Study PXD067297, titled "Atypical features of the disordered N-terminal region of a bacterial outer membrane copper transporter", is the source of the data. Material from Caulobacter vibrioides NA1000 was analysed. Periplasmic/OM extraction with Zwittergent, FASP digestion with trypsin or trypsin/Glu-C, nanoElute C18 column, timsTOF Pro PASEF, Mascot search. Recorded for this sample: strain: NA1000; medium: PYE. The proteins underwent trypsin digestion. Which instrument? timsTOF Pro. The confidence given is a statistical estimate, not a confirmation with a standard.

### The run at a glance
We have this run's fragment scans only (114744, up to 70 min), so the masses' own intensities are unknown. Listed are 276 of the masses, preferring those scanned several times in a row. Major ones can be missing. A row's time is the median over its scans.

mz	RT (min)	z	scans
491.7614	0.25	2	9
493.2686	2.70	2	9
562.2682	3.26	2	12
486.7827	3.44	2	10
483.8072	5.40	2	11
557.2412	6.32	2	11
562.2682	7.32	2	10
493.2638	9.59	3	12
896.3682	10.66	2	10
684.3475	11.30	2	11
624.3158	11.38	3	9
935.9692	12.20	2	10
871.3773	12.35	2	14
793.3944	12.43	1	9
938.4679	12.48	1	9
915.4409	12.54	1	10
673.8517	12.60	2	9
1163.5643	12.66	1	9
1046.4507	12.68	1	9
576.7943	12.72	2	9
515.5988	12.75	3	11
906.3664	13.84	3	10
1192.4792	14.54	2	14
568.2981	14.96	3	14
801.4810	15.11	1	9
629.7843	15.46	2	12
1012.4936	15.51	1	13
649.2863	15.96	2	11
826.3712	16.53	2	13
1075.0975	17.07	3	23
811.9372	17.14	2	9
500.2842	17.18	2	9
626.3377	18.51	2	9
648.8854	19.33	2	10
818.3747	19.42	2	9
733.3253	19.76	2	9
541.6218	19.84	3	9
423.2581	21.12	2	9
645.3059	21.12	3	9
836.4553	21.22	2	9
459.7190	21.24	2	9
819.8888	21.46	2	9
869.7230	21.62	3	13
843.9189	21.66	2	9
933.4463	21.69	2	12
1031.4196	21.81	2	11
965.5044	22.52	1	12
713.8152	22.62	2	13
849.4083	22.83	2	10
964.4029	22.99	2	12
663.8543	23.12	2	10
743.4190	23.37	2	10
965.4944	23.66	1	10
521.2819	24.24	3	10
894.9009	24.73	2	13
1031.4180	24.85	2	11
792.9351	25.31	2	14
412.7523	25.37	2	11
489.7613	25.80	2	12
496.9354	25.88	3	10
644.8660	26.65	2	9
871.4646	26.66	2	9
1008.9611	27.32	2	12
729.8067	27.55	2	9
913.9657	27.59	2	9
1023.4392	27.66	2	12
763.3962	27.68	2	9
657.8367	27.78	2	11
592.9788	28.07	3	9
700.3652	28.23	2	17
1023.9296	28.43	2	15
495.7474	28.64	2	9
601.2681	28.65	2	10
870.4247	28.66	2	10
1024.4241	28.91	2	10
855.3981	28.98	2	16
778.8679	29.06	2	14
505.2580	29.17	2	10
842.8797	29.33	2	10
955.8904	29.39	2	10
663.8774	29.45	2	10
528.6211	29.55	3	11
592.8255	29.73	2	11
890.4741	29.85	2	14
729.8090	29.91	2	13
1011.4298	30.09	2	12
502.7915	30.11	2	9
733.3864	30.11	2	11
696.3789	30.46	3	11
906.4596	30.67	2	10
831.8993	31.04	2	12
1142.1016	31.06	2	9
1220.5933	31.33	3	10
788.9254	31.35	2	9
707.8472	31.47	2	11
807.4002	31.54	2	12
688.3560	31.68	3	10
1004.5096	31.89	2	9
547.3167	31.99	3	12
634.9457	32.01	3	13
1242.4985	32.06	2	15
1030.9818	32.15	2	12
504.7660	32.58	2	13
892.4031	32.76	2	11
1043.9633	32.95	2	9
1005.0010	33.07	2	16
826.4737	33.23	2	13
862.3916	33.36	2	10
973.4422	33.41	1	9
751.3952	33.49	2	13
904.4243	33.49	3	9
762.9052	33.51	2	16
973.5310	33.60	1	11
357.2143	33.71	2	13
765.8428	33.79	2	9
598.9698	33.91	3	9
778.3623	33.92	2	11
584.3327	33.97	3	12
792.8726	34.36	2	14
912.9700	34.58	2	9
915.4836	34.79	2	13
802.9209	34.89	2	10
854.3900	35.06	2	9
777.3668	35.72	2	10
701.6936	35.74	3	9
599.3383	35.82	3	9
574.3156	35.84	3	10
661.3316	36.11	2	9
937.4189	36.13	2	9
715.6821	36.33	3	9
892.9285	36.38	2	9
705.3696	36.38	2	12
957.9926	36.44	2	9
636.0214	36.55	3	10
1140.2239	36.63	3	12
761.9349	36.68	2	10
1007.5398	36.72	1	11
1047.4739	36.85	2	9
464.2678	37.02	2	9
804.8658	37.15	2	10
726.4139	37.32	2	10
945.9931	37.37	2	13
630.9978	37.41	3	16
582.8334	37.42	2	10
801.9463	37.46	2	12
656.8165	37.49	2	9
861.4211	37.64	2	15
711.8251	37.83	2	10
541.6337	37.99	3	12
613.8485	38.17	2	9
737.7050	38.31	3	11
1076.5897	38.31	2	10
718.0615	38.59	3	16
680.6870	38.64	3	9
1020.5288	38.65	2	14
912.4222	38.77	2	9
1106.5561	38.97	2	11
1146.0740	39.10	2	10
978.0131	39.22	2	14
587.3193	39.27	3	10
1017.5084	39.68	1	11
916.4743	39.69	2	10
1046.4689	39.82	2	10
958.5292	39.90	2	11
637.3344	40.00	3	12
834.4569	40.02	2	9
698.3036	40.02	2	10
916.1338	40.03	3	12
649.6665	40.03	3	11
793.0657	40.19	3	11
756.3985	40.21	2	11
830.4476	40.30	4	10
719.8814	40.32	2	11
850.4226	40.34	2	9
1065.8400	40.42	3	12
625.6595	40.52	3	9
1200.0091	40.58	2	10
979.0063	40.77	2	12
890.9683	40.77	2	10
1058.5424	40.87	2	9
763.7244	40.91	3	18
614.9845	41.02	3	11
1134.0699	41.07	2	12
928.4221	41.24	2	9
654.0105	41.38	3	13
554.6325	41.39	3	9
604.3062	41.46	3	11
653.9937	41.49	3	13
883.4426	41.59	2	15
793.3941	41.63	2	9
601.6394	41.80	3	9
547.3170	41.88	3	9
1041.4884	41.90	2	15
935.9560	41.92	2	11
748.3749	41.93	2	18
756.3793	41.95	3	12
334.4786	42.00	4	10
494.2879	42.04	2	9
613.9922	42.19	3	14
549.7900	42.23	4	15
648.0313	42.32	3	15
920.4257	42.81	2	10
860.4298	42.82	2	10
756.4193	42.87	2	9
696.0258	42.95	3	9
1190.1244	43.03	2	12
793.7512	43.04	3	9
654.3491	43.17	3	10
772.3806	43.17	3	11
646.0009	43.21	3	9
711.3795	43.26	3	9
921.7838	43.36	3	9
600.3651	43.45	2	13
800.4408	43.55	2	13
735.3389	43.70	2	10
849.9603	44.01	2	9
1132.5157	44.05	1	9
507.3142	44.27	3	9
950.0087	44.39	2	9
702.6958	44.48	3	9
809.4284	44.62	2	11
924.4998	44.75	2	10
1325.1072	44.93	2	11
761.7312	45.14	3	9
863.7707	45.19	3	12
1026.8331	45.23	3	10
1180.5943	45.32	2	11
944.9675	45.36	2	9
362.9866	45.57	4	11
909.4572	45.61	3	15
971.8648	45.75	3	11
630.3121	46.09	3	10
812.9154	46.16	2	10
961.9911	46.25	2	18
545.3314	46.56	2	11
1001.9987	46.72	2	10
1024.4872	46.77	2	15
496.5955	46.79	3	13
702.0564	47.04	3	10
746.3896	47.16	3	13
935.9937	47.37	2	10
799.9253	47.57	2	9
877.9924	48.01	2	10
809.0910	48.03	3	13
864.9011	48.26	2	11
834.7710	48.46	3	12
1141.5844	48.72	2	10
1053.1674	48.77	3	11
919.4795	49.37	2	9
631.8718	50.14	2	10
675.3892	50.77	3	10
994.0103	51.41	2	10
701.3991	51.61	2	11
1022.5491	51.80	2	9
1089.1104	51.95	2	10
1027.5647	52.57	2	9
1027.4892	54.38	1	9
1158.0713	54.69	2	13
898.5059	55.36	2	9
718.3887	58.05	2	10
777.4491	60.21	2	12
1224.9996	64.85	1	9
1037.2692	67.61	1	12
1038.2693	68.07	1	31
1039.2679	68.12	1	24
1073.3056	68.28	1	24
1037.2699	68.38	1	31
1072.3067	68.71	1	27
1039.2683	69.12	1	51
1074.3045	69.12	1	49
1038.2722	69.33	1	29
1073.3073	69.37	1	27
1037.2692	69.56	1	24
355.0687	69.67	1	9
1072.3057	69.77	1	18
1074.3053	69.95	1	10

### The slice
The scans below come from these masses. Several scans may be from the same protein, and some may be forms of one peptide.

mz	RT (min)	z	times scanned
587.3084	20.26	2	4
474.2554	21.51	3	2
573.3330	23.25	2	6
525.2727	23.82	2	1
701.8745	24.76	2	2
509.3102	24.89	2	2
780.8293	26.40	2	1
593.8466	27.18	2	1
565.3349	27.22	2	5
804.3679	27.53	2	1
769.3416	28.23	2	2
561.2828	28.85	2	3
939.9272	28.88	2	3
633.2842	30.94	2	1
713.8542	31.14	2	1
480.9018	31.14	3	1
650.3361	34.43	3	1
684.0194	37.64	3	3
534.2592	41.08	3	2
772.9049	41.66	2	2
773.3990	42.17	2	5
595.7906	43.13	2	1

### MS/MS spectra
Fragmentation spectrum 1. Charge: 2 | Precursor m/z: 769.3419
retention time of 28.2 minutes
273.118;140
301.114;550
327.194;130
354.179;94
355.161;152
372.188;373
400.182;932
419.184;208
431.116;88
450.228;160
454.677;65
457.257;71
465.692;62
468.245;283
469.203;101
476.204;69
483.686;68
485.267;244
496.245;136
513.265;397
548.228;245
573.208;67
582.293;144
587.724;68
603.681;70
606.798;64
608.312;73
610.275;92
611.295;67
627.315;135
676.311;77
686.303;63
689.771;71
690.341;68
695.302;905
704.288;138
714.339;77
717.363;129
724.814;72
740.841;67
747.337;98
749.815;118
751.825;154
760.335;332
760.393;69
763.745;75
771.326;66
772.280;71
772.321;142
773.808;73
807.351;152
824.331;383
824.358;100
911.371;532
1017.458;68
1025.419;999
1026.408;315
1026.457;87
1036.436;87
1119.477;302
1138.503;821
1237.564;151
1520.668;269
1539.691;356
Proposed sequence: GENVINSQ[Deamidated]FEEDR - secure, 99%
From: Large ribosomal subunit protein bL9 (rplI, B8GVN4)
Fragment annotation: 1025.419 -> y8; 400.182 -> b4; 695.302 -> y5; 1138.503 -> y9; 301.114 -> b3; 911.371 -> y7; 513.265 -> b5; 824.331 -> y6; 372.188 -> a4; 760.335 -> precursor-H2O 2+; 1119.477 -> b10; 548.228 -> y4; 485.267 -> a5; 419.184 -> y3; 1237.564 -> y10; 273.118 -> a3; 496.245 -> b5-NH3; 627.315 -> b6; 610.275 -> b6-NH3; 676.311 -> y11 2+; 714.339 -> b7; 740.841 -> y12 2+

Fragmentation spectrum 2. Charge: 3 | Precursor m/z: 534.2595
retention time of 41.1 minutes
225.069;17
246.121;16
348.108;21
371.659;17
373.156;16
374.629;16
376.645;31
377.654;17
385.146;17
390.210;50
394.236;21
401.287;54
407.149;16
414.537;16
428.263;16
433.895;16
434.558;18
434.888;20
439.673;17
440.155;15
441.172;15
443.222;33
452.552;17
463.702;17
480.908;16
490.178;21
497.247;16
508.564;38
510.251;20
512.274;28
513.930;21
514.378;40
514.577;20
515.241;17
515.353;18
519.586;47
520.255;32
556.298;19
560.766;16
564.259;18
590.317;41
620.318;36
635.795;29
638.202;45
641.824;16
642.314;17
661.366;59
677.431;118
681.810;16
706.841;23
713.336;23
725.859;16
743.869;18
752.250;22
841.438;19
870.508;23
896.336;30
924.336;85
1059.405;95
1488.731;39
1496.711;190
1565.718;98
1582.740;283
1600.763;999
Proposed sequence: NGEALDGTQYILIR plus a calcium ion in place of two protons (+37.947 Da), site not determined - uncertain, 40%
From: Large ribosomal subunit protein bL9 (rplI, B8GVN4), if the peptide is right
Fragment annotation: 1600.763 -> precursor; 677.431 -> y5; 924.336 -> b9; 401.287 -> y3; 638.202 -> b6; 514.378 -> y4; 896.336 -> a9; 706.841 -> y12-NH3 2+; 743.869 -> y13 2+; 642.314 -> y11-NH3 2+; 641.824 -> y11-H2O 2+

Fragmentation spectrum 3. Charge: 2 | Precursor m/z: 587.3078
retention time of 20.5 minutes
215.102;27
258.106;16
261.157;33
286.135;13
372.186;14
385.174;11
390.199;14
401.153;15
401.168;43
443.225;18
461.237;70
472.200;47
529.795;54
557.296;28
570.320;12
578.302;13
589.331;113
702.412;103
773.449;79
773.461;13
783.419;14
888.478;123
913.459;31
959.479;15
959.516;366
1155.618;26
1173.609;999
Proposed sequence: DVADAIKAEGGK - secure, 99%
From: Large ribosomal subunit protein bL9 (rplI, B8GVN4)
Fragment annotation: 1173.609 -> precursor; 959.516 -> y10; 888.478 -> y9; 589.331 -> y6; 702.412 -> y7; 773.449 -> y8; 461.237 -> y5; 529.795 -> y11 2+; 472.200 -> b5; 401.168 -> b4; 261.157 -> y3; 913.459 -> b9; 215.102 -> b2; 443.225 -> y5-H2O; 258.106 -> int ADA; 372.186 -> y4-H2O; 390.199 -> y4; 286.135 -> b3; 578.302 -> precursor-H2O 2+

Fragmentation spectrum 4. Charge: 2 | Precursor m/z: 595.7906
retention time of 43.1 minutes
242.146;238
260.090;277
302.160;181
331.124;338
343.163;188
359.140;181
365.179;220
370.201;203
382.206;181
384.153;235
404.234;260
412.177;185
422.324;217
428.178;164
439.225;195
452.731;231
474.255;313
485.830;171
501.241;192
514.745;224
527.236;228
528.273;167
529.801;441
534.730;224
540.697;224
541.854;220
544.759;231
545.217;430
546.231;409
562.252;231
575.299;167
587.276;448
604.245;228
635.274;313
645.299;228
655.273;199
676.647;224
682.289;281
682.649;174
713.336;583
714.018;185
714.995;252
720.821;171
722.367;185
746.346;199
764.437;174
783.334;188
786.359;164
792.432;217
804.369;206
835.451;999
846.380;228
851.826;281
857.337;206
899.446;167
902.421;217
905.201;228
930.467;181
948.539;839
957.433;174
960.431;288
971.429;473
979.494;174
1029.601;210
Proposed sequence: unassigned
Part of the spectrum fits: LQLLFTPTEK (2+), giving 474.255 -> y4; 575.299 -> y5; 722.367 -> y6; 835.451 -> y7; 948.539 -> y8

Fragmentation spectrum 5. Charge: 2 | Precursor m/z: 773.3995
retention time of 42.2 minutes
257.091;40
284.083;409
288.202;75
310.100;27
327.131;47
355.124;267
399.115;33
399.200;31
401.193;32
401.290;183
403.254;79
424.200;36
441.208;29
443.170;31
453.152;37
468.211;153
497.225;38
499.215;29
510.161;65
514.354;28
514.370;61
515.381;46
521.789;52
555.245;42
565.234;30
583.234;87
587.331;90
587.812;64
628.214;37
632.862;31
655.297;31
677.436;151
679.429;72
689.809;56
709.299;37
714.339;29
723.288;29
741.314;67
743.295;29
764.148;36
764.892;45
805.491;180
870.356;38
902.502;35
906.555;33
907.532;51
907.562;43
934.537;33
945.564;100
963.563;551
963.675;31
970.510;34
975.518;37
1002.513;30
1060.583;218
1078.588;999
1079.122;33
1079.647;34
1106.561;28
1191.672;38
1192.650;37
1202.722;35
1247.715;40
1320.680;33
Proposed sequence: N[Ammonia-loss]GEALDGTQYILIR - favoured, 70%
From: Large ribosomal subunit protein bL9 (rplI, B8GVN4), if the peptide is right
Fragment annotation: 1078.588 -> y9; 963.563 -> y8; 284.083 -> b3; 355.124 -> b4; 1060.583 -> y9-H2O; 401.290 -> y3; 805.491 -> y6; 468.211 -> b5; 677.436 -> y5; 587.331 -> y10-H2O 2+; 583.234 -> b6; 288.202 -> y2; 741.314 -> b8; 514.370 -> y4; 327.131 -> a4; 764.892 -> precursor-NH3 2+; 1191.672 -> y10; 723.288 -> b8-H2O

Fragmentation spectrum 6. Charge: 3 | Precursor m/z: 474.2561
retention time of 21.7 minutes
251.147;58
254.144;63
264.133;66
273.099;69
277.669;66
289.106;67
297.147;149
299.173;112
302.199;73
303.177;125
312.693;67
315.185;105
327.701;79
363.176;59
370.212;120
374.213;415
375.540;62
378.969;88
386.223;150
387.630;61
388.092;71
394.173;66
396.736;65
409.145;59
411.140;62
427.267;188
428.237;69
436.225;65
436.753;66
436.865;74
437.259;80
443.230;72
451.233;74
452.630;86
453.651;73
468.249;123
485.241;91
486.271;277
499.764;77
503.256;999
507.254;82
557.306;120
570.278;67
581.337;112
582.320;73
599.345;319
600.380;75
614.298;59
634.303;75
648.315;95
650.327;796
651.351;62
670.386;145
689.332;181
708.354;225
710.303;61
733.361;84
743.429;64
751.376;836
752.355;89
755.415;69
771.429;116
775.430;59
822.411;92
Proposed sequence: ATKANLATFEAQR - secure, 99%
From: Large ribosomal subunit protein bL9 (rplI, B8GVN4)
Fragment annotation: 503.256 -> y4; 751.376 -> y6; 650.327 -> y5; 374.213 -> y3; 599.345 -> b6; 486.271 -> b5; 427.267 -> int KANL; 386.223 -> b8 2+; 670.386 -> b7; 303.177 -> y2; 468.249 -> y8 2+; 771.429 -> b8; 299.173 -> int ANL; 581.337 -> b6-H2O; 822.411 -> y7; 485.241 -> y4-H2O; 733.361 -> y6-H2O; 582.320 -> b6-NH3

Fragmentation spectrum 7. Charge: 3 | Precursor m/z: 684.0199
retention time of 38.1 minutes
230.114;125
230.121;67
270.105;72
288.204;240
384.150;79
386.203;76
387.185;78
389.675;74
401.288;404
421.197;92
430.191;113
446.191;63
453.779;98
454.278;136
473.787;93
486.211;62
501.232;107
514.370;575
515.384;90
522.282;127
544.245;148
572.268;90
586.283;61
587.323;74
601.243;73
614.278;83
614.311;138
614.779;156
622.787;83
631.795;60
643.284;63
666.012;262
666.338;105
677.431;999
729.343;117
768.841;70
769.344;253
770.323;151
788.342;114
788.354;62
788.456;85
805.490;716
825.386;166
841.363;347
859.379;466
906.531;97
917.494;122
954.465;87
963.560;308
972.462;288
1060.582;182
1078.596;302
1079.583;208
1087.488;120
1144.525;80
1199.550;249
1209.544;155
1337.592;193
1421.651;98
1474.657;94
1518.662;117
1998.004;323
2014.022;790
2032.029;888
Proposed sequence: ESAAKN[Deamidated]GEALDGTQYILIR - probable, 90%
From: Large ribosomal subunit protein bL9 (rplI, B8GVN4)
Fragment annotation: 677.431 -> y5; 805.490 -> y6; 514.370 -> y4; 859.379 -> b9; 401.288 -> y3; 841.363 -> b9-H2O; 963.560 -> y8; 1078.596 -> y9; 972.462 -> b10; 288.204 -> y2; 1060.582 -> y9-H2O; 825.386 -> b16 2+; 614.779 -> b13-NH3 2+; 770.323 -> b8-H2O; 544.245 -> b11 2+; 230.114 -> int TQ; 917.494 -> y17 2+; 1087.488 -> b11; 1518.662 -> b15-H2O; 788.342 -> b8; 430.191 -> b9 2+; 453.779 -> y7 2+; 906.531 -> y7; 954.465 -> b10-H2O; 788.456 -> y6-NH3; 614.278 -> b13-H2O 2+; 1144.525 -> b12; 387.185 -> int LDGT; 386.203 -> int AAKN[Deamidated]; 270.105 -> b3-H2O; 768.841 -> b15 2+

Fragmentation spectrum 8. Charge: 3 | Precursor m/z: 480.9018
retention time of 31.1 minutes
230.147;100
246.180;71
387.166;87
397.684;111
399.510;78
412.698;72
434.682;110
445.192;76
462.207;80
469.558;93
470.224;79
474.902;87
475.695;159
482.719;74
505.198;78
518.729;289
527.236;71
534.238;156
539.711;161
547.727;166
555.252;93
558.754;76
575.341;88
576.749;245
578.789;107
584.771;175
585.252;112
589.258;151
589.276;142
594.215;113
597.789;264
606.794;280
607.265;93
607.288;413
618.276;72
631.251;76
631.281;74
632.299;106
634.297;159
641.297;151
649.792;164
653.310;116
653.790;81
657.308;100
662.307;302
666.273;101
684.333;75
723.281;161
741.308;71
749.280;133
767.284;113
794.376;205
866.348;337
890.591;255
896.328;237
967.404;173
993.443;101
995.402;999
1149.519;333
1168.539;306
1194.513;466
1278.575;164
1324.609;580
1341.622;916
Proposed sequence: none found

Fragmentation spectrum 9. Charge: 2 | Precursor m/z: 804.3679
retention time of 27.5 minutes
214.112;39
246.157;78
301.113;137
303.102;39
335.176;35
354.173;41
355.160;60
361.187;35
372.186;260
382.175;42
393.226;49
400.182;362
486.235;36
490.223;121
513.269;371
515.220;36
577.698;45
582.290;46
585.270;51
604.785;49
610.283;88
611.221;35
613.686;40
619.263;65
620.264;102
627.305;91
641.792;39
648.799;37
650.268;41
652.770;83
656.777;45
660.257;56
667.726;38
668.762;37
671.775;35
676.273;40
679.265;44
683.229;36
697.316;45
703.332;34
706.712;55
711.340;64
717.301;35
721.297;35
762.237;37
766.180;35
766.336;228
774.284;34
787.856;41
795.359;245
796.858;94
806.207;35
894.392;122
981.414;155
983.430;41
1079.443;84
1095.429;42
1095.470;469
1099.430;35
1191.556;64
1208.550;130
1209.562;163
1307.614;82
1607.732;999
Relative to scan 1, the neutral mass is about 70.05 Da heavier. The peaks in common include scan 1's b3, b4, b5 and b6. Moved by the same mass: that scan's y6 to 894.392 (y7 here), y7 to 981.414 (y8 here), y8 to 1095.470 (y9 here), y9 to 1208.550 (y10 here), y10 to 1307.614 (y11 here).
Proposed sequence: GENVINSQFEEDRA - secure, 99%
From: Large ribosomal subunit protein bL9 (rplI, B8GVN4)
Fragment annotation: 1607.732 -> precursor; 1095.470 -> y9; 513.269 -> b5; 400.182 -> b4; 372.186 -> a4; 795.359 -> precursor-H2O 2+; 766.336 -> y6; 1209.562 -> y10 iso1; 981.414 -> y8; 301.113 -> b3; 1208.550 -> y10; 894.392 -> y7; 490.223 -> y4; 627.305 -> b6; 610.283 -> b6-NH3; 1307.614 -> y11; 246.157 -> y2; 619.263 -> y5; 711.340 -> y12 2+; 604.785 -> y10 2+; 697.316 -> b7-NH3; 382.175 -> b4-H2O; 361.187 -> y3

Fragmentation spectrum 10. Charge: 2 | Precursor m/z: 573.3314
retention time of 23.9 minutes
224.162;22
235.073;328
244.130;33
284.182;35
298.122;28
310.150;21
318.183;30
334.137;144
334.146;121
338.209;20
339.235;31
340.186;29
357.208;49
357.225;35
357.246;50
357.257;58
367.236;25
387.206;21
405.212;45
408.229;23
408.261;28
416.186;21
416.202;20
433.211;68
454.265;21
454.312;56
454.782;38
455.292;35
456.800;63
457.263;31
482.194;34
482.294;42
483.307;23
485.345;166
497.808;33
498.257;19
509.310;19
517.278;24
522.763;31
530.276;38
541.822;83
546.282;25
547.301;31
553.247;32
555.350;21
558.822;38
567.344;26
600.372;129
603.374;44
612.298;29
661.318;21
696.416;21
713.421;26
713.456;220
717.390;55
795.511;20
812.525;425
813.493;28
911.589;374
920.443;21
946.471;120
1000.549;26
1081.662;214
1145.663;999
Proposed sequence: SM[Oxidation]VVLDKPIK - secure, 99%
From: Large ribosomal subunit protein bL9 (rplI, B8GVN4)
Fragment annotation: 1145.663 -> precursor; 812.525 -> y7; 911.589 -> y8; 235.073 -> b2; 713.456 -> y6; 485.345 -> y4; 600.372 -> y5; 334.146 -> b3; 433.211 -> b4; 357.246 -> y3; 482.294 -> b5-CH4SO; 357.225 -> y6 2+; 454.265 -> int LDKP; 661.318 -> b6; 696.416 -> y6-NH3; 795.511 -> y7-NH3

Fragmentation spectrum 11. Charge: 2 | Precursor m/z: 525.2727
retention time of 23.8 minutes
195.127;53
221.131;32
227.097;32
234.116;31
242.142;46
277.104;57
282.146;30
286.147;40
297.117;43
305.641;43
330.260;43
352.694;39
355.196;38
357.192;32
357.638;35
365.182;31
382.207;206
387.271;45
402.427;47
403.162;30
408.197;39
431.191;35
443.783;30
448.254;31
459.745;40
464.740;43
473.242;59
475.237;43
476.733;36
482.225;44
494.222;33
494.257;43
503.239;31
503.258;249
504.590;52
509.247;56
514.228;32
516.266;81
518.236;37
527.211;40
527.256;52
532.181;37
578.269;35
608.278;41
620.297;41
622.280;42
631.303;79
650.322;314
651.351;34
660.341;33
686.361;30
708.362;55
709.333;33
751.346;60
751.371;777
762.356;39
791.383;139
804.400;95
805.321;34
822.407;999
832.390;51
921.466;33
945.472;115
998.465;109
Compared with scan 6, the neutral mass is about 371.22 Da lighter. Recurring here: that scan's y4, y5, y6 and y7.
Proposed sequence: NLATFEAQR - secure, 99%
From: Large ribosomal subunit protein bL9 (rplI, B8GVN4)
Fragment annotation: 822.407 -> y7; 751.371 -> y6; 650.322 -> y5; 503.258 -> y4; 382.207 -> b4-H2O; 804.400 -> y7-H2O; 516.266 -> precursor-H2O 2+; 286.147 -> y2-NH3; 459.745 -> y8-NH3 2+; 357.192 -> y3-NH3; 282.146 -> b3-NH3

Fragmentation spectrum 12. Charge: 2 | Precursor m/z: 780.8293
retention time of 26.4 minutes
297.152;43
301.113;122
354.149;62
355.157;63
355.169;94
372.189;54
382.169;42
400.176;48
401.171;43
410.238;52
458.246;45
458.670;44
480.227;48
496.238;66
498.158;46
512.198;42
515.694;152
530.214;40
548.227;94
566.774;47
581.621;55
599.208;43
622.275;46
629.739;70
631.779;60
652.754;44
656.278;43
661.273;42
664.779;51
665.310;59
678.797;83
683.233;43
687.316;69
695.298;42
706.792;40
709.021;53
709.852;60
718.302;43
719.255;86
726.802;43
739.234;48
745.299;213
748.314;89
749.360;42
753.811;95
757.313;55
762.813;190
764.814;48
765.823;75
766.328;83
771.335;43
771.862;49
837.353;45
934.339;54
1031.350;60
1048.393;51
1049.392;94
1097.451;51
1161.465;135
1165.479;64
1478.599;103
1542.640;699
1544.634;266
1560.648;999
Proposed sequence: GENVINSQFEEDR plus an aluminium ion in place of three protons (+23.958 Da), site not determined - uncertain, 40%
From: Large ribosomal subunit protein bL9 (rplI, B8GVN4), if the peptide is right
Fragment annotation: 1560.648 -> precursor; 515.694 -> y8-H2O 2+; 1161.465 -> y9; 301.113 -> b3; 719.255 -> y5; 678.797 -> y11-H2O 2+; 496.238 -> b5-NH3; 1031.350 -> y8-NH3; 934.339 -> y7; 1048.393 -> y8; 400.176 -> b4; 458.670 -> y7-H2O 2+; 401.171 -> y3-H2O; 382.169 -> b4-H2O

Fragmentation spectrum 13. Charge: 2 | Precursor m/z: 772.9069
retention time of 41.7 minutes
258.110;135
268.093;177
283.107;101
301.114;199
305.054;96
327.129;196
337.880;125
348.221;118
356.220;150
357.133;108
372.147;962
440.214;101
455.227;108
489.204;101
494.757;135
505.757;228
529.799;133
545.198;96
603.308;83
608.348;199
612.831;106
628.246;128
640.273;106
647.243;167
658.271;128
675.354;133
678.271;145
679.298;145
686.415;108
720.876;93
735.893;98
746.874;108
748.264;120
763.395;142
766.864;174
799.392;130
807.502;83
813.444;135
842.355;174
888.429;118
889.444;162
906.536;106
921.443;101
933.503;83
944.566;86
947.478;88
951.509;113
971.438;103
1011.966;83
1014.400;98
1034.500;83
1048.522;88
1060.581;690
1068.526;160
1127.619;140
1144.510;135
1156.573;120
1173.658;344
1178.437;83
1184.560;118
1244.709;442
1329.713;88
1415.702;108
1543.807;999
Proposed sequence: NGEALD[Dehydrated]GTQYILIR - outside chance, 35%
From: Large ribosomal subunit protein bL9 (rplI, B8GVN4), if the peptide is right
Fragment annotation: 372.147 -> b4; 1060.581 -> y9; 1244.709 -> y11; 1173.658 -> y10; 301.114 -> b3; 1144.510 -> b11; 906.536 -> y7; 283.107 -> b3-H2O; 1014.400 -> b10-NH3

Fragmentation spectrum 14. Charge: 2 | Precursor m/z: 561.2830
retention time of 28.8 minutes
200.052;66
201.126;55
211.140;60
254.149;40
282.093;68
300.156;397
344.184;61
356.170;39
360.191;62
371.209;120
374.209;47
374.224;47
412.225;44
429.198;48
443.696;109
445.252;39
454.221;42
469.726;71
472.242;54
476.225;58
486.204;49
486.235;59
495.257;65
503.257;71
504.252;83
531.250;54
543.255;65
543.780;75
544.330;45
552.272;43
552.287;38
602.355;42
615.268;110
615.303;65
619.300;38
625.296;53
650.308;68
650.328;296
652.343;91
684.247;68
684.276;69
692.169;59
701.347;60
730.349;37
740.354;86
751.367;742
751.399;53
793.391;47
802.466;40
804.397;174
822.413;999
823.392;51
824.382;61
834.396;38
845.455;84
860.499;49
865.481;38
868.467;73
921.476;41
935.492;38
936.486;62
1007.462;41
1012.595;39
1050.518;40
Relative to scan 11, this peptide measures about 72.02 Da heavier. Recurring here: scan 11's y4, y5, y6 and y7.
Proposed sequence: AN[Deamidated]LATFEAQR - secure, 98%
From: Large ribosomal subunit protein bL9 (rplI, B8GVN4)
Fragment annotation: 822.413 -> y7; 751.367 -> y6; 300.156 -> b3; 650.328 -> y5; 804.397 -> y7-H2O; 503.257 -> y4; 486.235 -> y4-NH3; 472.242 -> b5; 374.209 -> y3; 552.272 -> precursor-H2O 2+; 454.221 -> b5-H2O; 1050.518 -> y9; 619.300 -> b6; 935.492 -> y8; 730.349 -> b7-H2O

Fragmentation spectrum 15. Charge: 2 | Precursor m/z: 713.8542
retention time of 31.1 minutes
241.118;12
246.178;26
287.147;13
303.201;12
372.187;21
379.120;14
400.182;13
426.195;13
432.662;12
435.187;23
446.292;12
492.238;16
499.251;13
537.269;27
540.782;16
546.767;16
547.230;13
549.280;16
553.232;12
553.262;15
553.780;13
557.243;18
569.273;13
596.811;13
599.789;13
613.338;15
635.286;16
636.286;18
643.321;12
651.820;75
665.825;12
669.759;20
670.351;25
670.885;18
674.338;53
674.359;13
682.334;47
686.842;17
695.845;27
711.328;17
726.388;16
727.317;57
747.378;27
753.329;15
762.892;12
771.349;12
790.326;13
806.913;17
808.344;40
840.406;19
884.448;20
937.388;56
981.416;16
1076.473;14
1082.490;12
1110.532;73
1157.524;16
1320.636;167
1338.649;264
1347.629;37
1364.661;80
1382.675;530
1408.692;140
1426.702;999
Proposed sequence: VEGTGVLGDEVTVK and an aluminium ion in place of three protons (+23.958 Da), position not fixed by the fragments - uncertain, 40%
From: Large ribosomal subunit protein bL9 (rplI, B8GVN4), if the peptide is right
Fragment annotation: 1426.702 -> precursor; 246.178 -> y2; 884.448 -> y8; 981.416 -> b10; 753.329 -> y7-H2O; 599.789 -> y12 2+; 426.195 -> b5-H2O; 771.349 -> y7; 446.292 -> y4

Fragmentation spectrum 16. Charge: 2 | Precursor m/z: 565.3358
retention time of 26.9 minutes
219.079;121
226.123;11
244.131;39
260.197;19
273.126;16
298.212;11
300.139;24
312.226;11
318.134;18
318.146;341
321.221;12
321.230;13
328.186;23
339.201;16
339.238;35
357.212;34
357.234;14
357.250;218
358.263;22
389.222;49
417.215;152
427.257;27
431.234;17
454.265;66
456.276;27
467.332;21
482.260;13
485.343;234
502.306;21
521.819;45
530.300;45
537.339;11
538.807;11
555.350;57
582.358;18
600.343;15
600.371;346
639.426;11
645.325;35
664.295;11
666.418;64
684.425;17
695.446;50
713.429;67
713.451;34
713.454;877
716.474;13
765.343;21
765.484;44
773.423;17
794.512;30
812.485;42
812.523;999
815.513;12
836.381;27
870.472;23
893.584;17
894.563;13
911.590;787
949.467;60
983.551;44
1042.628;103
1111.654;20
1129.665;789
Compared with scan 10, the neutral mass is about 15.99 Da lighter. The peaks in common include that scan's y3, y4, y5, y6, y6 2+, y7 and y8. Moved by the same mass: scan 10's b2 to 219.079, b3 to 318.146, b4 to 417.215, b6 to 645.325.
Proposed sequence: SMVVLDKPIK - secure, 99%
From: Large ribosomal subunit protein bL9 (rplI, B8GVN4)
Fragment annotation: 812.523 -> y7; 713.454 -> y6; 1129.665 -> precursor; 911.590 -> y8; 600.371 -> y5; 318.146 -> b3; 485.343 -> y4; 357.250 -> y3; 417.215 -> b4; 219.079 -> b2; 1042.628 -> y9; 454.265 -> int LDKP; 695.446 -> y6-H2O; 389.222 -> a4; 530.300 -> b5; 521.819 -> y9 2+; 983.551 -> b9; 244.131 -> int DK; 339.238 -> y3-H2O; 645.325 -> b6; 357.212 -> int LDK; 794.512 -> y7-H2O; 427.257 -> int VVLD; 300.139 -> b3-H2O; 328.186 -> int VLD; 870.472 -> b8; 502.306 -> a5; 467.332 -> y4-H2O; 260.197 -> y2; 582.358 -> y5-H2O; 773.423 -> b7; 893.584 -> y8-H2O; 357.234 -> y6 2+; 894.563 -> y8-NH3; 312.226 -> int VVL

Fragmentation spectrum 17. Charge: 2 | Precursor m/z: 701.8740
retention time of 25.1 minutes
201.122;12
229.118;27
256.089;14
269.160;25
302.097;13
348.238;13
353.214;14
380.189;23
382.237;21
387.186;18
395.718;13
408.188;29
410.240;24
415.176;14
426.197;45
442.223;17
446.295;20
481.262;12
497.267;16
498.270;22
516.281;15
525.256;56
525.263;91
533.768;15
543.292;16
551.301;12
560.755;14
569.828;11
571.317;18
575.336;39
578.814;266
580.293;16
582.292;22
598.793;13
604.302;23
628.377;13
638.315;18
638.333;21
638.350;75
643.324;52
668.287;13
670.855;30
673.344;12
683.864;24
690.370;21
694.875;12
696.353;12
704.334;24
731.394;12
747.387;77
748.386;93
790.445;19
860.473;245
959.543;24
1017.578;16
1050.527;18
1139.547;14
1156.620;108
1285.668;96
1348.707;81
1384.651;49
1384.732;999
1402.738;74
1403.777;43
Proposed sequence: VEGTGVLGDEVTVK - secure, 99%
From: Large ribosomal subunit protein bL9 (rplI, B8GVN4)
Fragment annotation: 578.814 -> y12-H2O 2+; 860.473 -> y8; 1156.620 -> y12-H2O; 1285.668 -> y13-H2O; 525.263 -> b6-H2O; 747.387 -> y7; 638.350 -> b7-H2O; 1402.738 -> precursor; 643.324 -> y13-H2O 2+; 426.197 -> b5-H2O; 575.336 -> y5; 229.118 -> b2; 959.543 -> y9; 690.370 -> y6; 446.295 -> y4; 387.186 -> b4; 1139.547 -> b12-H2O; 302.097 -> int GDE; 673.344 -> y6-NH3; 201.122 -> a2

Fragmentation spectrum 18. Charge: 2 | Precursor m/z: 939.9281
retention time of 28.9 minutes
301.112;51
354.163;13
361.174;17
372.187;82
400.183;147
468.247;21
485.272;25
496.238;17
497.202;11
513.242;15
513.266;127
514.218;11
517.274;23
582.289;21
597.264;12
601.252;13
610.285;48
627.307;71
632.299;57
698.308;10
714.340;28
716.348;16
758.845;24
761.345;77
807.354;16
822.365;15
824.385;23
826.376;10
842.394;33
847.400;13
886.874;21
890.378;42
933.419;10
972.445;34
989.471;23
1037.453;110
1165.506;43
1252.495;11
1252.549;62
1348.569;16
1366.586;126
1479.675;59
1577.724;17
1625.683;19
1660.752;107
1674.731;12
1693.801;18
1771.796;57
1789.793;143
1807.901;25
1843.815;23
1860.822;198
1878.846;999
Relative to scan 9, the neutral mass is about 271.12 Da heavier. The peaks in common include scan 9's b3, b4, b5 and b6. Shifted by that mass: that scan's y2 to 517.274 (y5 here), y3 to 632.299 (y6 here), y4 to 761.345 (y7 here), y5 to 890.378 (y8 here), y6 to 1037.453 (y9 here).
Proposed sequence: GENVINSQFEEDRAAEA - secure, 99%
From: Large ribosomal subunit protein bL9 (rplI, B8GVN4)
Fragment annotation: 1878.846 -> precursor; 400.183 -> b4; 1789.793 -> b16; 513.266 -> b5; 1366.586 -> y12; 1037.453 -> y9; 1660.752 -> b15; 372.187 -> a4; 761.345 -> y7; 627.307 -> b6; 1252.549 -> y11; 1479.675 -> y13; 1771.796 -> b16-H2O; 632.299 -> y6; 301.112 -> b3; 610.285 -> b6-NH3; 1165.506 -> y10; 890.378 -> y8; 972.445 -> b9-NH3; 842.394 -> b8; 714.340 -> b7; 485.272 -> a5; 517.274 -> y5; 824.385 -> b8-H2O; 989.471 -> b9; 886.874 -> b16-NH3 2+; 496.238 -> b5-NH3; 361.174 -> y4; 1348.569 -> y12-H2O; 822.365 -> b15-NH3 2+

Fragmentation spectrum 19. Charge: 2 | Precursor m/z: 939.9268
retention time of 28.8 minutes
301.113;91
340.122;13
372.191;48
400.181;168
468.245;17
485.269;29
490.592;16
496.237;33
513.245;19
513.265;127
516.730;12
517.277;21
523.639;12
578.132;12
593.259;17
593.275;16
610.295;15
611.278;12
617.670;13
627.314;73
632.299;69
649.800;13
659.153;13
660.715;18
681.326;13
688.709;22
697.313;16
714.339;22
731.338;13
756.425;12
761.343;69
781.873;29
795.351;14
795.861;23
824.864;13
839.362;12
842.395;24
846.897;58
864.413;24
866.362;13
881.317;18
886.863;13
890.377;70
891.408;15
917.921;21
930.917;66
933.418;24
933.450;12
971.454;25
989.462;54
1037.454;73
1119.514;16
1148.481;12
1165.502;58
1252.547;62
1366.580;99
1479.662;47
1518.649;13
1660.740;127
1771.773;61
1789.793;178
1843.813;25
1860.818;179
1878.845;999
The same precursor as scan 18 and at about the same time. The peaks in common include that scan's y6, y7, y8, y9, y10, y11, y12 and y13.
Proposed sequence: GENVINSQFEEDRAAEA - secure, 99%
From: Large ribosomal subunit protein bL9 (rplI, B8GVN4)
Fragment annotation: 1878.845 -> precursor; 1789.793 -> b16; 400.181 -> b4; 1660.740 -> b15; 513.265 -> b5; 1366.580 -> y12; 301.113 -> b3; 627.314 -> b6; 1037.454 -> y9; 890.377 -> y8; 632.299 -> y6; 761.343 -> y7; 930.917 -> precursor-H2O 2+; 1252.547 -> y11; 1771.773 -> b16-H2O; 846.897 -> y15 2+; 1165.502 -> y10; 989.462 -> b9; 1479.662 -> y13; 496.237 -> b5-NH3; 485.269 -> a5; 971.454 -> b9-H2O; 842.395 -> b8; 714.339 -> b7; 517.277 -> y5; 697.313 -> b7-NH3; 610.295 -> b6-NH3; 795.351 -> b14 2+; 731.338 -> y13-H2O 2+; 1148.481 -> y10-NH3

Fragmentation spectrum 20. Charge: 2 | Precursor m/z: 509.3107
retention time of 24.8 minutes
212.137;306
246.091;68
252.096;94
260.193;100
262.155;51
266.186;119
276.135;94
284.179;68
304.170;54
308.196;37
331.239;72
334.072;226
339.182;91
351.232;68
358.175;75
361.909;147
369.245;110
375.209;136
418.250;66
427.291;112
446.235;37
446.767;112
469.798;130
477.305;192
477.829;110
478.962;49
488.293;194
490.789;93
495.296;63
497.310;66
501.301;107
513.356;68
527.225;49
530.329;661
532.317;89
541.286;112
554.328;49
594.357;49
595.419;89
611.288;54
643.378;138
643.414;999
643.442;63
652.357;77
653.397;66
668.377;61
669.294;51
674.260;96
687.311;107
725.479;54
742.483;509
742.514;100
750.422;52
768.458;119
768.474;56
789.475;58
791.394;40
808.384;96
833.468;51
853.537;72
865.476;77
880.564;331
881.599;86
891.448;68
Proposed sequence: M[Oxidation]KVILLER - probable, 85%
From: Large ribosomal subunit protein bL9 (rplI, B8GVN4)
Fragment annotation: 643.414 -> y5; 530.329 -> y4; 742.483 -> y6; 212.137 -> b2-CH4SO; 488.293 -> b4; 375.209 -> b3; 276.135 -> b2; 358.175 -> b3-NH3; 853.537 -> y7-NH3

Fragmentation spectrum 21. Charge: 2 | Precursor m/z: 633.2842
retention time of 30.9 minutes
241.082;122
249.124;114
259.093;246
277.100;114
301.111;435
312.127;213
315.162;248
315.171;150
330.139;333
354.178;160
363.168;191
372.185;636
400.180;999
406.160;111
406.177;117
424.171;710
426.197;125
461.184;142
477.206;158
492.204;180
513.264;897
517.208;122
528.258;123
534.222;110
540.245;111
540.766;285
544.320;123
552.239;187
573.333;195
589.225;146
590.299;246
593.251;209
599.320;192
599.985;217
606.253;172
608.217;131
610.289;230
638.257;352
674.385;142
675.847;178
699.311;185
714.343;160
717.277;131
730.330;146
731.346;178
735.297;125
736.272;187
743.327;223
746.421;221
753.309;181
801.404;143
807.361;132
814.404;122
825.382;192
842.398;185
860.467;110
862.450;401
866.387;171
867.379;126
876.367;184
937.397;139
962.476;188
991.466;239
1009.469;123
Compared with scan 9, the neutral mass is about 342.17 Da lighter. The peaks in common include that scan's b3, b4 and b5. Shifted by that mass: that scan's y5 to 277.100 (y2 here), y6 to 424.171 (y3 here), y9 to 753.309 (y6 here), y10 to 866.387 (y7 here).
Proposed sequence: GENVINSQFEE - secure, 99%
From: Large ribosomal subunit protein bL9 (rplI, B8GVN4)
Fragment annotation: 400.180 -> b4; 513.264 -> b5; 424.171 -> y3; 372.185 -> a4; 301.111 -> b3; 330.139 -> int NSQ; 259.093 -> y2-H2O; 610.289 -> b6-NH3; 312.127 -> int NSQ-H2O; 825.382 -> b8-NH3; 363.168 -> int SQF; 552.239 -> y4; 736.272 -> y6-NH3; 842.398 -> b8; 753.309 -> y6; 492.204 -> int SQFE; 866.387 -> y7; 714.343 -> b7; 477.206 -> int NSQF; 735.297 -> y6-H2O; 814.404 -> a8; 277.100 -> y2; 406.160 -> y3-H2O; 534.222 -> y4-H2O

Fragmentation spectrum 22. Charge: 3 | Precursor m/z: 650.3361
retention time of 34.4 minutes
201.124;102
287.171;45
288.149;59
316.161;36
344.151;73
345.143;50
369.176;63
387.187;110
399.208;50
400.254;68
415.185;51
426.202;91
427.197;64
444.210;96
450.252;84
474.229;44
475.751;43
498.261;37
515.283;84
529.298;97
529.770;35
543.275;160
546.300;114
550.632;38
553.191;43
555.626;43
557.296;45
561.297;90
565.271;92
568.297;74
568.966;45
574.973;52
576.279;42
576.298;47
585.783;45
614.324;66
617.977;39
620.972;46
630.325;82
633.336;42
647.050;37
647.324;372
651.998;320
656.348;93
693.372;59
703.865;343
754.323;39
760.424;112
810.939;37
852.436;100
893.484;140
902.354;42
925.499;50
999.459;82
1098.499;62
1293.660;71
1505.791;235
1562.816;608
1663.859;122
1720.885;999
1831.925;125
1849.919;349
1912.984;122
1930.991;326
Proposed sequence: VEGTGVLGDEVTVKDGFAR - secure, 99%
From: Large ribosomal subunit protein bL9 (rplI, B8GVN4)
Fragment annotation: 1720.885 -> y17; 1562.816 -> y15; 647.324 -> y12 2+; 1849.919 -> y18; 703.865 -> y13 2+; 1505.791 -> y14; 543.275 -> b6; 893.484 -> y8; 1831.925 -> y18-H2O; 1663.859 -> y16; 387.187 -> b4; 201.124 -> a2; 852.436 -> b17 2+; 444.210 -> b5; 565.271 -> y5; 426.202 -> b5-H2O; 561.297 -> y10 2+; 450.252 -> y4; 515.283 -> a6; 369.176 -> b4-H2O; 693.372 -> y6; 415.185 -> int LGDE; 345.143 -> int EGTG

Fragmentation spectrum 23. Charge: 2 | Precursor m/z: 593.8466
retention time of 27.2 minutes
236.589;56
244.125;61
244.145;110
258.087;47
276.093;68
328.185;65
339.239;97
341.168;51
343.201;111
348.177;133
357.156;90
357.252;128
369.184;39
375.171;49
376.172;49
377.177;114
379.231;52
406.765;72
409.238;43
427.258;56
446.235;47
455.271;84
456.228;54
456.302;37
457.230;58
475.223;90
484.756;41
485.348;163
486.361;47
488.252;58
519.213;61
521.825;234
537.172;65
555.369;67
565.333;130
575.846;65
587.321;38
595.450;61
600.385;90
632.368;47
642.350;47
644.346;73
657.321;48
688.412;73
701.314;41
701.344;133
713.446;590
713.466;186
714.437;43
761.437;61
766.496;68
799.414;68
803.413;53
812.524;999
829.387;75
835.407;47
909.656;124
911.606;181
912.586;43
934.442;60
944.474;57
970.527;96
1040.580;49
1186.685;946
Relative to scan 16, this peptide measures about 57.02 Da heavier. The peaks in common include that scan's y3, y4, y6, y7, y8 and y9 2+. Shifted by that mass: that scan's b3 to 375.171, b5 to 587.321, b9 to 1040.580.
Proposed sequence: [Carbamidomethyl]-SMVVLDKPIK - probable, 85%
From: Large ribosomal subunit protein bL9 (rplI, B8GVN4)
Fragment annotation: 812.524 -> y7; 1186.685 -> precursor; 713.446 -> y6; 521.825 -> y9 2+; 911.606 -> y8; 485.348 -> y4; 357.252 -> y3; 339.239 -> y3-H2O; 357.156 -> b3-H2O; 406.765 -> y7 2+; 328.185 -> int VLD; 427.258 -> int VVLD; 456.228 -> b4-H2O; 375.171 -> b3; 1040.580 -> b9; 258.087 -> b2-H2O; 587.321 -> b5; 456.302 -> y8 2+

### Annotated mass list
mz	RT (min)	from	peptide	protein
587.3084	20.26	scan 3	DVADAIKAEGGK	rplI
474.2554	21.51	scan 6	ATKANLATFEAQR	rplI
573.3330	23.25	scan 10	SM[Oxidation]VVLDKPIK	rplI
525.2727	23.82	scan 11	NLATFEAQR	rplI
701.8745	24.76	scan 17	VEGTGVLGDEVTVK	rplI
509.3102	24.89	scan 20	M[Oxidation]KVILLER	rplI
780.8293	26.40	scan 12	GENVINSQFEEDR with an aluminium ion in place of three protons (+23.958 Da) (unlocalised) (only a guess)	rplI, if the peptide is right
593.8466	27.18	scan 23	[Carbamidomethyl]-SMVVLDKPIK	rplI
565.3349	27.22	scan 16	SMVVLDKPIK	rplI
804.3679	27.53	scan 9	GENVINSQFEEDRA	rplI
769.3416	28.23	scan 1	GENVINSQ[Deamidated]FEEDR	rplI
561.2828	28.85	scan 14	AN[Deamidated]LATFEAQR	rplI
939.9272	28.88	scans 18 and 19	GENVINSQFEEDRAAEA	rplI
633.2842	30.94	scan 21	GENVINSQFEE	rplI
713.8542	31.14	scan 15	VEGTGVLGDEVTVK and an aluminium ion in place of three protons (+23.958 Da), position not fixed by the fragments (only a guess)	rplI, if the peptide is right
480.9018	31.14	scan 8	unknown	-
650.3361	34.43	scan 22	VEGTGVLGDEVTVKDGFAR	rplI
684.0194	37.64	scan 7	ESAAKN[Deamidated]GEALDGTQYILIR	rplI
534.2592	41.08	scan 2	NGEALDGTQYILIR, carrying a calcium ion in place of two protons (+37.947 Da) at an undetermined site (only a guess)	rplI, if the peptide is right
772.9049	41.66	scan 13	NGEALD[Dehydrated]GTQYILIR (only a guess)	rplI, if the peptide is right
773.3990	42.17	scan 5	N[Ammonia-loss]GEALDGTQYILIR (uncertain)	rplI, if the peptide is right
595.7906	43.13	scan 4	unknown	-

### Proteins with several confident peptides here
- Scans 1, 3, 6, 7, 9, 10, 11, 14, 16, 17, 18, 19, 20, 21, 22 and 23: 13 peptides of Large ribosomal subunit protein bL9 (rplI, B8GVN4). These scans cover residues 1-27, 39-51, 63-81, 97-108, 112-121 and 157-173 of its 194 residues. Scans 2, 5, 12, 13 and 15 may belong here too.